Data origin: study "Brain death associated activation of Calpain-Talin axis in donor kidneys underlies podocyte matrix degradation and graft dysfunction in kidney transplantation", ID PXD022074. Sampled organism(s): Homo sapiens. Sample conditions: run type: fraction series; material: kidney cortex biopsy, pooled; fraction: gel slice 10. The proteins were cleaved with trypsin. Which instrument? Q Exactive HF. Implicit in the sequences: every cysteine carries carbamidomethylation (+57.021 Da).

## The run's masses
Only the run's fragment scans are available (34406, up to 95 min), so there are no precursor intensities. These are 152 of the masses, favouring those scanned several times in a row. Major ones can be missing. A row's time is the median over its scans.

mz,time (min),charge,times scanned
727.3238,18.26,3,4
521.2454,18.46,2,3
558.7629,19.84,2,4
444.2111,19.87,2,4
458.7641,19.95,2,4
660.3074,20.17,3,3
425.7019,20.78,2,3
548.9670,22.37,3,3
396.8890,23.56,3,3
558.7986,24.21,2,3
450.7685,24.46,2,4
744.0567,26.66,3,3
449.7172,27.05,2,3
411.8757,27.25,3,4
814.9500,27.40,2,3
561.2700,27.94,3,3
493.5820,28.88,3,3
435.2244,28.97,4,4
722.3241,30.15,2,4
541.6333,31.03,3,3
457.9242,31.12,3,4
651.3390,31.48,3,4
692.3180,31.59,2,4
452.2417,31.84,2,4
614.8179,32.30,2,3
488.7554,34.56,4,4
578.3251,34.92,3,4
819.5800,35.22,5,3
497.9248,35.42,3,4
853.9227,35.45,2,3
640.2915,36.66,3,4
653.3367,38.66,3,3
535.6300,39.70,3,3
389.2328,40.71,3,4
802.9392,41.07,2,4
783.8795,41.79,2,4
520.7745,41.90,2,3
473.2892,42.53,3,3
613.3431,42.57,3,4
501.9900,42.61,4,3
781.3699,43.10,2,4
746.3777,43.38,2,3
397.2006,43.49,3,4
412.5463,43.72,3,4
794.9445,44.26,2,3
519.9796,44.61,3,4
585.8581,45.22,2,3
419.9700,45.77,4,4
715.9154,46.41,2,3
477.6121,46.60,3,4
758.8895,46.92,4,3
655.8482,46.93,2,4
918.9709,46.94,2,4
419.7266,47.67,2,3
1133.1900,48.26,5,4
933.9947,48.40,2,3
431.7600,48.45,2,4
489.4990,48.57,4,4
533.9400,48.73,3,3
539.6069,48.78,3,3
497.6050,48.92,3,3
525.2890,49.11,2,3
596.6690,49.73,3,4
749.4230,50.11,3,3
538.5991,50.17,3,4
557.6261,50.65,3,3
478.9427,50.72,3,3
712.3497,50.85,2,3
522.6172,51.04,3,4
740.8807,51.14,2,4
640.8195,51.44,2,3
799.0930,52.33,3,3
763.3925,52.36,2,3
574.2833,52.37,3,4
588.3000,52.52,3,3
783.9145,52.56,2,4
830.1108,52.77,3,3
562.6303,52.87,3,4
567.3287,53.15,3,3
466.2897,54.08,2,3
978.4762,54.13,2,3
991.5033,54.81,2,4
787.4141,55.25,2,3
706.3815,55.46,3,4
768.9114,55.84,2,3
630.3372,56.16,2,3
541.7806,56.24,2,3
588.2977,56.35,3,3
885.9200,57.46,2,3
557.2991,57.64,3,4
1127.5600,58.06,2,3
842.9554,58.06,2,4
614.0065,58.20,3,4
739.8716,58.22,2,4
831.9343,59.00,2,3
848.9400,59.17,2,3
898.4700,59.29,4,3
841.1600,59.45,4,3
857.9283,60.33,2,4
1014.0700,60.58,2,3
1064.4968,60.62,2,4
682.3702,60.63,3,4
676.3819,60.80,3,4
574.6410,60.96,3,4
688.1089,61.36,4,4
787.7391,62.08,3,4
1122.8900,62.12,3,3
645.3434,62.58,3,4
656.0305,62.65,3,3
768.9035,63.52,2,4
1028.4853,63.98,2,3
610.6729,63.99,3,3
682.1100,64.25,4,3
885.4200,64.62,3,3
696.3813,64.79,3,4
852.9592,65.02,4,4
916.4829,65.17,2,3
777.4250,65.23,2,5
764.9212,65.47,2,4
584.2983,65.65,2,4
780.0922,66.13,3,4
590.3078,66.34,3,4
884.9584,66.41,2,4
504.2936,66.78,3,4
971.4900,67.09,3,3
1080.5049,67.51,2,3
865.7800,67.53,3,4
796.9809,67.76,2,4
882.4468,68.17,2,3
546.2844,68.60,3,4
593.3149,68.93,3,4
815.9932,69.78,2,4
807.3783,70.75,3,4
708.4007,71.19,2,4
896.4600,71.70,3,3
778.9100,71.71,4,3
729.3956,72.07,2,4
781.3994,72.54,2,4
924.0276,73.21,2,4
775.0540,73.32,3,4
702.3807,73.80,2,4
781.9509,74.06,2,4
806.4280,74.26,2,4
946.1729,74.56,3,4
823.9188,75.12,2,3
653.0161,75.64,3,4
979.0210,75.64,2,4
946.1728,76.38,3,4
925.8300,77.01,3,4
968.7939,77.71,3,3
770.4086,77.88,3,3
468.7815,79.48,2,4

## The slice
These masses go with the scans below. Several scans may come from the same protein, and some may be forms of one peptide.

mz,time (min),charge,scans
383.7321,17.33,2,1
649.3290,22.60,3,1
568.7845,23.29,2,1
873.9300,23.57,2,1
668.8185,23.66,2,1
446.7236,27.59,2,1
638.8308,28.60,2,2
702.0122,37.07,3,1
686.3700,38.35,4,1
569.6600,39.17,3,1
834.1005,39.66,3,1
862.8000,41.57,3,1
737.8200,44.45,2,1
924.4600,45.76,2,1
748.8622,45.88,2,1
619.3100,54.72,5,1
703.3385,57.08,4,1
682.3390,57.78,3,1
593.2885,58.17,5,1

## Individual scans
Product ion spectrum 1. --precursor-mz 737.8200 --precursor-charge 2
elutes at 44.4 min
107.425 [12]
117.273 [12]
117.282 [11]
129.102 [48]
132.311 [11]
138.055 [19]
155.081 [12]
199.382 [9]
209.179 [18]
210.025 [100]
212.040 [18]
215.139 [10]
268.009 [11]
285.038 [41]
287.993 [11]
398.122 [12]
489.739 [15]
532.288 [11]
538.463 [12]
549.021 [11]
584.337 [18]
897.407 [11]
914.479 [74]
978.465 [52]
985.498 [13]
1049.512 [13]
Putative peptide: no peptide assigned

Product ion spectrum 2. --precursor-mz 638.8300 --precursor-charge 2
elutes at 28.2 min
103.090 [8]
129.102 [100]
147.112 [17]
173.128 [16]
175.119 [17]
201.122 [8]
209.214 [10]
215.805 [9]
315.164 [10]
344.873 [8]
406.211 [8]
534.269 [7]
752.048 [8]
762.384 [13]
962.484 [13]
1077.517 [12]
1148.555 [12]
Putative peptide: KADSLEVQQMK
Confidence: 0.99
Protein: Merlin (NF2, P35240)
Ions assigned:
y1-H2O	129.102
y1	147.112
b3	315.164
y3	406.211
y4	534.269
y6	762.384
y8	962.484
y9	1077.517
y10	1148.555

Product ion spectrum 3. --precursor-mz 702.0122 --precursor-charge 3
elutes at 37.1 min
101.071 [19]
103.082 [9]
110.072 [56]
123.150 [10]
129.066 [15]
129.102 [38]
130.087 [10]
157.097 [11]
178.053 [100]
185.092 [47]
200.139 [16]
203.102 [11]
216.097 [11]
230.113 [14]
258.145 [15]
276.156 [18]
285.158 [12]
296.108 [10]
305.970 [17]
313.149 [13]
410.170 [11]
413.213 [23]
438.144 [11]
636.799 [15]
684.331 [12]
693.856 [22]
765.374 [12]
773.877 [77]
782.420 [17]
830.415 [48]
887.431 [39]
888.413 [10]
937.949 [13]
Putative peptide: GATTNICYNVLDRNVHEK
Confidence: 0.99
Protein: Acetyl-coenzyme A synthetase, cytoplasmic (ACSS2, Q9NR19)
Ions assigned:
a2	101.071
H immonium	110.072
b2	129.066
y1-H2O	129.102
y1-NH3	130.087
int TT-H2O	185.092
int TT	203.102
int TN	216.097
b3	230.113
y2-H2O	258.145
y2	276.156
b4-H2O	313.149
y3	413.213
int CYN	438.144
y11++	693.856
y12-NH3++	765.374
y12++	773.877
y6	782.420
y13++	830.415
y14++	887.431
y15++	937.949

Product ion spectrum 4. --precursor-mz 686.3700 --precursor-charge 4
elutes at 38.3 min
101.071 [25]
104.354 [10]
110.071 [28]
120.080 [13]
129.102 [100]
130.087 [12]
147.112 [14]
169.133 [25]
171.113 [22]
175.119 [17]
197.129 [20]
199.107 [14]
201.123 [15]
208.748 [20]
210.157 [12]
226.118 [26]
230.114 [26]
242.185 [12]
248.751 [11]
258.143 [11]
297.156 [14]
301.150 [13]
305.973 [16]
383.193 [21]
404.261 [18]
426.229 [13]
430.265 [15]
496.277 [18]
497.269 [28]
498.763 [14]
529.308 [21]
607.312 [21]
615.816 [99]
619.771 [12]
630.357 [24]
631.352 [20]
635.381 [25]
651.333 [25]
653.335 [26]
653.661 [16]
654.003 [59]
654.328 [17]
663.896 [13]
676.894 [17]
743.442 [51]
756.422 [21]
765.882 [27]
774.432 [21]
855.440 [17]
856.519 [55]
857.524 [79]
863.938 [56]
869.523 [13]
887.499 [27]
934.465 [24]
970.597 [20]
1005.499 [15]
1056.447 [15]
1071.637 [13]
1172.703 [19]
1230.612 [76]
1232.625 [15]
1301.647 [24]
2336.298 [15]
Putative peptide: LKTVTSGSIQPVTQAPQAGQMVDTKR as its M+1 isotope
Confidence: 0.80
Lower-ranked matches: LKTVTSGSIQ[Deamidated]PVTQAPQAGQMVDTKR (confidence 0.05)
A deamidated peptide is hard to tell from a heavier isotope of the unmodified one.
Protein: Rab11 family-interacting protein 5 (RAB11FIP5, Q9BXF6)
Ions assigned, taking the likeliest candidate:
Q immonium	101.071
y1	175.119
b2	242.185
int GSI	258.143
int QAP	297.156
int TQA	301.150
y3	404.261
int SIQP	426.229
int KTVT	430.265
int PVTQA	497.269
y11-NH3++	607.312
y11++	615.816
y12++	651.333
b15++	756.422
y14++	765.882
b8	774.432
y16-NH3++	855.440
y16++	863.938
b9-H2O	869.523
b9	887.499
y8	934.465
y9	1005.499
y11	1230.612
y12	1301.647

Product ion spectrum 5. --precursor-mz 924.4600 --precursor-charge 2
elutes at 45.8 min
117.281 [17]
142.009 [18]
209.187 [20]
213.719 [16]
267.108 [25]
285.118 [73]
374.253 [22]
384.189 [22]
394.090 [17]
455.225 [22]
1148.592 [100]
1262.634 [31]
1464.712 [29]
Putative peptide: [Acetyl]-NQVAMNPTNTVFDAKR
Confidence: 0.40
Protein: Heat shock cognate 71 kDa protein (HSPA8, P11142), if the peptide is right
Ions assigned:
b2-H2O	267.108
b2	285.118
y3	374.253
b3	384.189
b4	455.225
y10	1148.592
y11	1262.634
y13	1464.712

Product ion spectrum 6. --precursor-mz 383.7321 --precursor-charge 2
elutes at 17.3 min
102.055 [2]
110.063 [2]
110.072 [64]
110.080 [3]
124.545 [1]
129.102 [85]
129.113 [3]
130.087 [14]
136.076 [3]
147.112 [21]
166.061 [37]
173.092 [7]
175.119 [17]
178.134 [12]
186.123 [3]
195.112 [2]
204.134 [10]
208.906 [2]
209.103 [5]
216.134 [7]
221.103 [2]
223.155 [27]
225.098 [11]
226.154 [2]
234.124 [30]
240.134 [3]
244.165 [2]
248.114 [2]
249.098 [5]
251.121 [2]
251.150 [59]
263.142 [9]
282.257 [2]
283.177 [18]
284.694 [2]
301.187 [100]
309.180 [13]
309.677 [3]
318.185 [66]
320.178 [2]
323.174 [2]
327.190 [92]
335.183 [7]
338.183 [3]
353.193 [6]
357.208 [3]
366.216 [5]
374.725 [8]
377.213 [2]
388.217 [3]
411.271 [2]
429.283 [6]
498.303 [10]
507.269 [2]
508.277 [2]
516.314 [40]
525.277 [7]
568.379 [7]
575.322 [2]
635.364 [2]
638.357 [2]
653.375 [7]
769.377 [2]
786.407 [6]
Putative peptide: LHSKPGK
Confidence: 0.99
Protein: Rab11 family-interacting protein 5 (RAB11FIP5, Q9BXF6)
Ions assigned:
H immonium	110.072
y1-H2O	129.102
y1-NH3	130.087
y1	147.112
y2-H2O	186.123
y2	204.134
int SK	216.134
a2	223.155
int HS	225.098
int KP	226.154
b2	251.150
y3-H2O	283.177
y3	301.187
y6-H2O++	318.185
y6++	327.190
int HSK-H2O	335.183
b3	338.183
int HSK	353.193
precursor-H2O++	374.725
y4-H2O	411.271
y4	429.283
y5-H2O	498.303
y5	516.314
y6-H2O	635.364
y6	653.375

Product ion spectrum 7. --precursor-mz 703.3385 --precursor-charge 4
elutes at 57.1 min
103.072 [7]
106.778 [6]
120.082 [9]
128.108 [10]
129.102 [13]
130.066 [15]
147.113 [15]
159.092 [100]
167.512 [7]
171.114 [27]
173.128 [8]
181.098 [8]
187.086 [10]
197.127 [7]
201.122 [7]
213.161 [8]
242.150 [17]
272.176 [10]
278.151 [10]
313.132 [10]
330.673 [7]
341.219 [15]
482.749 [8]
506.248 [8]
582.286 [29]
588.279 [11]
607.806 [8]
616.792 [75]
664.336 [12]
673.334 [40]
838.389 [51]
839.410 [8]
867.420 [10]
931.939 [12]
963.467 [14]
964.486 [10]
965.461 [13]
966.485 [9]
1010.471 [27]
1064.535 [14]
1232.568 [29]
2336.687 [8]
Putative peptide: QLAYSTVGTPDYIAPEVFM[Oxidation]QTGYNK as its M+1 isotope
Confidence: 0.60
Protein: Serine/threonine-protein kinase 38-like (STK38L, Q9Y2H1), if the peptide is right
Ions assigned:
F immonium	120.082
y1-H2O	129.102
y1	147.113
b2	242.150
y5	582.286
y10++	616.792
b6	664.336
y10	1232.568

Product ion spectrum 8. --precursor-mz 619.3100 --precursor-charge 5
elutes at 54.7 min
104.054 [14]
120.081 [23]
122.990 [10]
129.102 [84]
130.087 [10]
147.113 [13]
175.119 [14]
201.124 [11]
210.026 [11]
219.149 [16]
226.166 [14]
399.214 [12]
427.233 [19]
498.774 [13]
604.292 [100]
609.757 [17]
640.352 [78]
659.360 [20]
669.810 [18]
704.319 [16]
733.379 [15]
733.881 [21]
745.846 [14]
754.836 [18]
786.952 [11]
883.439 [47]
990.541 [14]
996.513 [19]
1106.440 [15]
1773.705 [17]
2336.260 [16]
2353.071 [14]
Putative peptide: KIAQNDHDLGDMSTVADPSVISHLFSHR as its M+2 isotope
Confidence: 0.90
Protein: Acetyl-coenzyme A synthetase, cytoplasmic (ACSS2, Q9NR19)
Ions assigned:
M immonium	104.054
F immonium	120.081
y1	175.119
int TV	201.124
y3	399.214
y11+++	427.233
y8++	498.774
b11++	604.292
y11++	640.352
y5	659.360
b12++	669.810
b13-H2O++	704.319
y13++	733.379
y13++ isotope	733.881
b14-H2O++	754.836
y7	883.439

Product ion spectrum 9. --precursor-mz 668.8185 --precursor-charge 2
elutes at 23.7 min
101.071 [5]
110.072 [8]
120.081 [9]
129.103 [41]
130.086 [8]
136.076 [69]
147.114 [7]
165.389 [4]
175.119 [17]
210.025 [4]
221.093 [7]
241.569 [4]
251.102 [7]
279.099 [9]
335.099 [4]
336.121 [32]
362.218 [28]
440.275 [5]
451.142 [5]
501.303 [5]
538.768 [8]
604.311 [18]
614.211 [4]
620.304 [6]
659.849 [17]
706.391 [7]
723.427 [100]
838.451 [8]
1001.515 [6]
Putative peptide: YGDYDPSVHKR
Confidence: 0.99
Protein: Merlin (NF2, P35240)
Ions assigned:
H immonium	110.072
Y immonium	136.076
y1	175.119
b2	221.093
int DY-CO	251.102
int DY	279.099
b3	336.121
y6++	362.218
y3	440.275
b5	614.211
y6	723.427
y7	838.451
y8	1001.515

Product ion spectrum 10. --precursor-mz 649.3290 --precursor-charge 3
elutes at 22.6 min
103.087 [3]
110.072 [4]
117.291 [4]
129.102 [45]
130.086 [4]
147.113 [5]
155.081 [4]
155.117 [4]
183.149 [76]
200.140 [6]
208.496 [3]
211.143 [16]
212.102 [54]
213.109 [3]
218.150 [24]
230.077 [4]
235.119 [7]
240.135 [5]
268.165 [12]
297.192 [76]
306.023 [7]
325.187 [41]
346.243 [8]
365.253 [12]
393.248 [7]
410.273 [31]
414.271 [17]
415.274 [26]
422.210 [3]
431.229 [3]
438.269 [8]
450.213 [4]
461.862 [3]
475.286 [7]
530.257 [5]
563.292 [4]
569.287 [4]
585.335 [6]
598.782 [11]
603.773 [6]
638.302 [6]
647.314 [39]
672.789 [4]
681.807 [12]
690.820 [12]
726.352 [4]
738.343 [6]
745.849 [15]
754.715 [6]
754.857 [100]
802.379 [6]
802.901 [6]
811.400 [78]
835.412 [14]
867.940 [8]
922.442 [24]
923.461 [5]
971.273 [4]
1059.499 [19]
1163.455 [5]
Putative peptide: GGPILGASPHHSSSGEEKAK
Confidence: 0.99
Protein: Rab11 family-interacting protein 5 (RAB11FIP5, Q9BXF6)
Ions assigned:
H immonium	110.072
y1-H2O	129.102
y1-NH3	130.086
y1	147.113
int GP	155.081
int PI-CO	183.149
y2-H2O	200.140
int PI	211.143
b3	212.102
y2	218.150
int PH	235.119
int GPI	268.165
a4	297.192
b4	325.187
y3	346.243
a5	410.273
b5	438.269
y4	475.286
y10++	530.257
y11++	598.782
y12-H2O++	638.302
y12++	647.314
y13++	690.820
y14++	726.352
y15-H2O++	745.849
y15++	754.857
y16-H2O++	802.379
y16++	811.400
y8	835.412
y17++	867.940
y9	922.442
y10	1059.499

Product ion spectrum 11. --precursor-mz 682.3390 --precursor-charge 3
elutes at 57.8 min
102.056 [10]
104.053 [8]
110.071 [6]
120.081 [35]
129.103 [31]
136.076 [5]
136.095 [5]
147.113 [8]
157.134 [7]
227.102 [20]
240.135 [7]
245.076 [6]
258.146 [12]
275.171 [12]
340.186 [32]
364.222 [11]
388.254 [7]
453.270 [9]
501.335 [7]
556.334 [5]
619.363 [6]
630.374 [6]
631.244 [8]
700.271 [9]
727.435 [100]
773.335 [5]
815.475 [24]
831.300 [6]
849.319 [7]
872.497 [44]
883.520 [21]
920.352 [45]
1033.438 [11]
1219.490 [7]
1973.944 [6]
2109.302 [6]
Putative peptide: DYHNTSMALEGVPELLQK
Confidence: 0.99
Protein: Ankyrin repeat domain-containing protein 13A (ANKRD13A, Q8IZ07)
Ions assigned:
E immonium	102.056
M immonium	104.053
H immonium	110.071
y1-H2O	129.103
Y immonium	136.076
y1	147.113
int PE	227.102
y2-NH3	258.146
y2	275.171
int PEL	340.186
y6++	364.222
y3	388.254
int PELL	453.270
y4	501.335
y5	630.374
b5	631.244
b6-H2O	700.271
y6	727.435
b7-H2O	831.300
b7	849.319
y8	883.520
b8	920.352
b9	1033.438
b11	1219.490

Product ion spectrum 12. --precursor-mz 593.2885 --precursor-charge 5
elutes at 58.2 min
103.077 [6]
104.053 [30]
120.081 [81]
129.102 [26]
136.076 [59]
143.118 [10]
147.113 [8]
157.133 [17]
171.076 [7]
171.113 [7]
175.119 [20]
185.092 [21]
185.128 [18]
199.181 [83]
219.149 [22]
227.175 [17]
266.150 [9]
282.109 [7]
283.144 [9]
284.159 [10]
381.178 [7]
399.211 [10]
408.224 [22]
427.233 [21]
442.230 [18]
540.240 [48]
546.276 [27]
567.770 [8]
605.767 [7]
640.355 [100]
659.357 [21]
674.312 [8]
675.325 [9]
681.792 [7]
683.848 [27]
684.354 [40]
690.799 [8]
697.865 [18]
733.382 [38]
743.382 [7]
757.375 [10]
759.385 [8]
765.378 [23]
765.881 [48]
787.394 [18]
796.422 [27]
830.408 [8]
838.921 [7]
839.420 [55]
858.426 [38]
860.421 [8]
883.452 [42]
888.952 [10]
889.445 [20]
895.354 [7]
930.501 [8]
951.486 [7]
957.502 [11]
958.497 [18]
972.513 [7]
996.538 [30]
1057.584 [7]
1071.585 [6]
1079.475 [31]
Putative peptide: IAQNDHDLGDMSTVADPSVISHLFSHR
Confidence: 0.99
Protein: Acetyl-coenzyme A synthetase, cytoplasmic (ACSS2, Q9NR19)
Ions assigned:
M immonium	104.053
F immonium	120.081
int LG-CO	143.118
a2	157.133
int LG	171.113
y1	175.119
int PS	185.092
b2	185.128
y6+++	266.150
int PSV	284.159
y3	399.211
b4	427.233
y7++	442.230
b10++	540.240
y4	546.276
b11++	605.767
y11++	640.355
y5	659.357
b13-H2O++	690.799
y12++	697.865
y13++	733.382
y6	796.422
y7	883.452
y8	996.538
b10	1079.475

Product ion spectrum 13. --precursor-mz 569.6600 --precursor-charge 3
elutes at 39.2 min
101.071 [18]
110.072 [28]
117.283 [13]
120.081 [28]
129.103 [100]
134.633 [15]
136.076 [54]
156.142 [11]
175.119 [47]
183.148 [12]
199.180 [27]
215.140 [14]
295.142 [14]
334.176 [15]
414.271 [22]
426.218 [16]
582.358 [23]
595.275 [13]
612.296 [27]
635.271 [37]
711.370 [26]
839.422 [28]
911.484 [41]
Putative peptide: KLSQPITVQVWNHR as its M+1 isotope
Confidence: 0.90
Protein: Calpain-5 (CAPN5, O15484)
Ions assigned:
Q immonium	101.071
H immonium	110.072
y1	175.119
y3	426.218
y4-NH3	595.275
y4	612.296
y5	711.370
y6	839.422

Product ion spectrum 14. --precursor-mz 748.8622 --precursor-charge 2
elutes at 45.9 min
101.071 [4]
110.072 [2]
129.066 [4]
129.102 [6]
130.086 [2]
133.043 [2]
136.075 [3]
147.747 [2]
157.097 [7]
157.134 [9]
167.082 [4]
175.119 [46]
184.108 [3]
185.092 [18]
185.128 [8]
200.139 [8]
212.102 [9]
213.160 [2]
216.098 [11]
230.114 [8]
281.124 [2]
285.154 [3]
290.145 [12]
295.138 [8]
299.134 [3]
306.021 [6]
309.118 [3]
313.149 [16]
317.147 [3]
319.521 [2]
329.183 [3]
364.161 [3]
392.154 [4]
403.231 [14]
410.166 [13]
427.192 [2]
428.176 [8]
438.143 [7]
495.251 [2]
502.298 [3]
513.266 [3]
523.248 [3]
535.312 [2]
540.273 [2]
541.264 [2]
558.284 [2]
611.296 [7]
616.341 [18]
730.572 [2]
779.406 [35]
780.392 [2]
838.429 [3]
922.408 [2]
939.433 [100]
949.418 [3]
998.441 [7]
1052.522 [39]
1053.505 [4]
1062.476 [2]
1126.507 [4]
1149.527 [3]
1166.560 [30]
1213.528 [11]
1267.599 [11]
Relative to scan 3, the neutral mass is about 607.30 Da lighter. Recurring here: that scan's b2 and b3. Moved by the same mass: that scan's y6 to 175.119 (y1 here).
Putative peptide: GATTNICYNVLDR
Confidence: 0.99
Protein: Acetyl-coenzyme A synthetase, cytoplasmic (ACSS2, Q9NR19)
Ions assigned:
a2	101.071
b2	129.066
C(cam) immonium	133.043
Y immonium	136.075
y1	175.119
b3-H2O	212.102
int VL	213.160
int TN	216.098
b3	230.114
y2	290.145
int TTN-H2O	299.134
b4-H2O	313.149
int TTN	317.147
int TNI	329.183
y3	403.231
b5-H2O	427.192
b5-NH3	428.176
int CYN	438.143
y4	502.298
b6-H2O	540.273
b6-NH3	541.264
b6	558.284
y5	616.341
y6	779.406
y7-NH3	922.408
y7	939.433
y8	1052.522
y9-NH3	1149.527
y9	1166.560
y10	1267.599

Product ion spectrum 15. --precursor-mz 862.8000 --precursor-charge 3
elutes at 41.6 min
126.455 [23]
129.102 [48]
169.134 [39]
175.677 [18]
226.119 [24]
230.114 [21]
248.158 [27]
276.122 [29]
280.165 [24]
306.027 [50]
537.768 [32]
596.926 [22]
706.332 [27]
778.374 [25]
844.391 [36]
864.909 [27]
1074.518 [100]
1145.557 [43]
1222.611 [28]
Putative peptide: LKTVTSGSIQPVTQAPQAGQMVDTK as its M+1 isotope
Confidence: 0.60
Protein: Rab11 family-interacting protein 5 (RAB11FIP5, Q9BXF6), if the peptide is right
Ions assigned:
y1-H2O	129.102
y2	248.158
y10++	537.768
y7	778.374
y10	1074.518
y11	1145.557

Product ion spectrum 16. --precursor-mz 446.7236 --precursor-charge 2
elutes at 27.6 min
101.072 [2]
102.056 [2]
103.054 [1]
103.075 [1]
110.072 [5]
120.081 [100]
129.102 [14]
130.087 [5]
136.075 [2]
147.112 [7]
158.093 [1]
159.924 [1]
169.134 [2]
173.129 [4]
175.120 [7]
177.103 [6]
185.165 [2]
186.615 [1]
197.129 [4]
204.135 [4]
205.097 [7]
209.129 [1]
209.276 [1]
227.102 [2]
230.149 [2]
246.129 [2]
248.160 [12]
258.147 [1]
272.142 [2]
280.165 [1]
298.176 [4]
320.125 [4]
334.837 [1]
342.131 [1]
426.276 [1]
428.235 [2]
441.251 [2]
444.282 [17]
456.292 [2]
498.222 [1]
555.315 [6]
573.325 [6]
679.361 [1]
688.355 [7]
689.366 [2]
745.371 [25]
Putative peptide: FGDEPVTK
Confidence: 0.99
Protein: Acetyl-coenzyme A synthetase, cytoplasmic (ACSS2, Q9NR19)
Ions assigned:
E immonium	102.056
F immonium	120.081
y1-H2O	129.102
y1-NH3	130.087
y1	147.112
int PV-CO	169.134
a2	177.103
int PV	197.129
b2	205.097
int EP	227.102
y2-H2O	230.149
y2	248.160
int PVT-H2O	280.165
int PVT	298.176
b3	320.125
int DEP	342.131
y4-H2O	426.276
y4	444.282
y5-H2O	555.315
y5	573.325
y6	688.355
y7	745.371

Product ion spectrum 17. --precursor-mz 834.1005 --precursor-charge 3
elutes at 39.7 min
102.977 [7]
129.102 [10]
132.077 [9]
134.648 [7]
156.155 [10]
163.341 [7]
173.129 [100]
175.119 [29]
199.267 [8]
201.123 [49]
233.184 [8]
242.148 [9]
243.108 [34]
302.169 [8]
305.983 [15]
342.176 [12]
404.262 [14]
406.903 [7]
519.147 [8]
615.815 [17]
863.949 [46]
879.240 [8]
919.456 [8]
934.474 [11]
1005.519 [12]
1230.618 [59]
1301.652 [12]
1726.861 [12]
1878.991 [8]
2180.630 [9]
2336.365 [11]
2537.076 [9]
Putative peptide: TVTSGSIQPVTQAPQAGQMVDTKR
Confidence: 0.90
Protein: Rab11 family-interacting protein 5 (RAB11FIP5, Q9BXF6)
Ions assigned:
a2	173.129
y1	175.119
b2	201.123
int IQ	242.148
b3	302.169
y3	404.262
y11++	615.815
y16++	863.949
y17-NH3++	919.456
y8	934.474
y9	1005.519
y11	1230.618
y12	1301.652
y16	1726.861

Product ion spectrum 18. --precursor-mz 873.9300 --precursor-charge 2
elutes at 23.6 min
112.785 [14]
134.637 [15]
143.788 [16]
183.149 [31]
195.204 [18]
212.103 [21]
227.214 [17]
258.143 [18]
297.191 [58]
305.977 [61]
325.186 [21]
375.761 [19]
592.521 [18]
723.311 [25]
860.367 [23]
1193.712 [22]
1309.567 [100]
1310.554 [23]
Against scan 10, the neutral mass is about 199.12 Da lighter. Shared peaks include scan 10's b3 and b4. Moved by the same mass: that scan's y9 to 723.311 (y7 here), y10 to 860.367 (y8 here).
Putative peptide: GGPILGASPHHSSSGEEK
Confidence: 0.90
Protein: Rab11 family-interacting protein 5 (RAB11FIP5, Q9BXF6)
Ions assigned:
b3	212.103
y2-H2O	258.143
a4	297.191
b4	325.186
y7	723.311
y8	860.367
y13	1309.567

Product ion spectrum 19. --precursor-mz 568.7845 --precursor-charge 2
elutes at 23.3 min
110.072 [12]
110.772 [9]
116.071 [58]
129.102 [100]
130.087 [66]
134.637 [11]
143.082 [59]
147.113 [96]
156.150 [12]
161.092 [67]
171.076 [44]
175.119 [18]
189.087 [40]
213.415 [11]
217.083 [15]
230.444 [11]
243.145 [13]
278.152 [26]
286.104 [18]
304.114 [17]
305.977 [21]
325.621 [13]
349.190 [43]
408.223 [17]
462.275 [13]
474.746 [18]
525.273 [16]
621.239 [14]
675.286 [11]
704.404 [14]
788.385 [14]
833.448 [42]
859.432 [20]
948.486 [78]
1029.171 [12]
Putative peptide: STDENKIAMK
Confidence: 0.99
Protein: Plakophilin-4 (PKP4, Q99569)
Ions assigned:
y1-H2O	129.102
y1-NH3	130.087
y1	147.113
a2	161.092
b2-H2O	171.076
b2	189.087
int TD	217.083
int NK	243.145
y2	278.152
b3-H2O	286.104
b3	304.114
y3	349.190
y7-H2O++	408.223
y4	462.275
y8++	474.746
y9++	525.273
b6	675.286
y6	704.404
b7	788.385
y7	833.448
b8	859.432
y8	948.486

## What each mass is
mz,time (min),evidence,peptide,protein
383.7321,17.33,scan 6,LHSKPGK,RAB11FIP5
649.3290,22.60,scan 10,GGPILGASPHHSSSGEEKAK,RAB11FIP5
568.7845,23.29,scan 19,STDENKIAMK,PKP4
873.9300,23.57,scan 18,GGPILGASPHHSSSGEEK,RAB11FIP5
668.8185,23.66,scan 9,YGDYDPSVHKR,NF2
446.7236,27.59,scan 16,FGDEPVTK,ACSS2
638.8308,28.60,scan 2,KADSLEVQQMK,NF2
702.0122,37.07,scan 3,GATTNICYNVLDRNVHEK,ACSS2
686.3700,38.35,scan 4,LKTVTSGSIQPVTQAPQAGQMVDTKR as its M+1 isotope (uncertain),RAB11FIP5
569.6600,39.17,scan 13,KLSQPITVQVWNHR as its M+1 isotope,CAPN5
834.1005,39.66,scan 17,TVTSGSIQPVTQAPQAGQMVDTKR,RAB11FIP5
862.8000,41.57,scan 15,LKTVTSGSIQPVTQAPQAGQMVDTK as its M+1 isotope (uncertain),"RAB11FIP5, if the peptide is right"
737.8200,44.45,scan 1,no label,-
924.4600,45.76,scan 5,[Acetyl]-NQVAMNPTNTVFDAKR (only a guess),"HSPA8, if the peptide is right"
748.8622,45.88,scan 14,GATTNICYNVLDR,ACSS2
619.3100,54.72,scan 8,KIAQNDHDLGDMSTVADPSVISHLFSHR as its M+2 isotope,ACSS2
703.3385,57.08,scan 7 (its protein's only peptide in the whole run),QLAYSTVGTPDYIAPEVFM[Oxidation]QTGYNK as its M+1 isotope (uncertain),"STK38L, if the peptide is right (rests on one peptide)"
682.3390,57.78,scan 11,DYHNTSMALEGVPELLQK,ANKRD13A
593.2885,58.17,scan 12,IAQNDHDLGDMSTVADPSVISHLFSHR,ACSS2

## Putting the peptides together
- Scans 2 and 9: 2 peptides of Merlin (NF2, P35240). These scans cover residues 150-160 and 312-322 of its 595 residues.
- Scans 3, 8, 12, 14 and 16: 5 peptides of Acetyl-coenzyme A synthetase, cytoplasmic (ACSS2, Q9NR19). These scans cover residues 98-115, 419-426 and 669-696 of its 701 residues.
- Scans 4, 6, 10, 17 and 18: 5 peptides of Rab11 family-interacting protein 5 (RAB11FIP5, Q9BXF6). These scans cover residues 148-154, 487-506 and 559-584 of its 653 residues. Scan 15 may belong here too.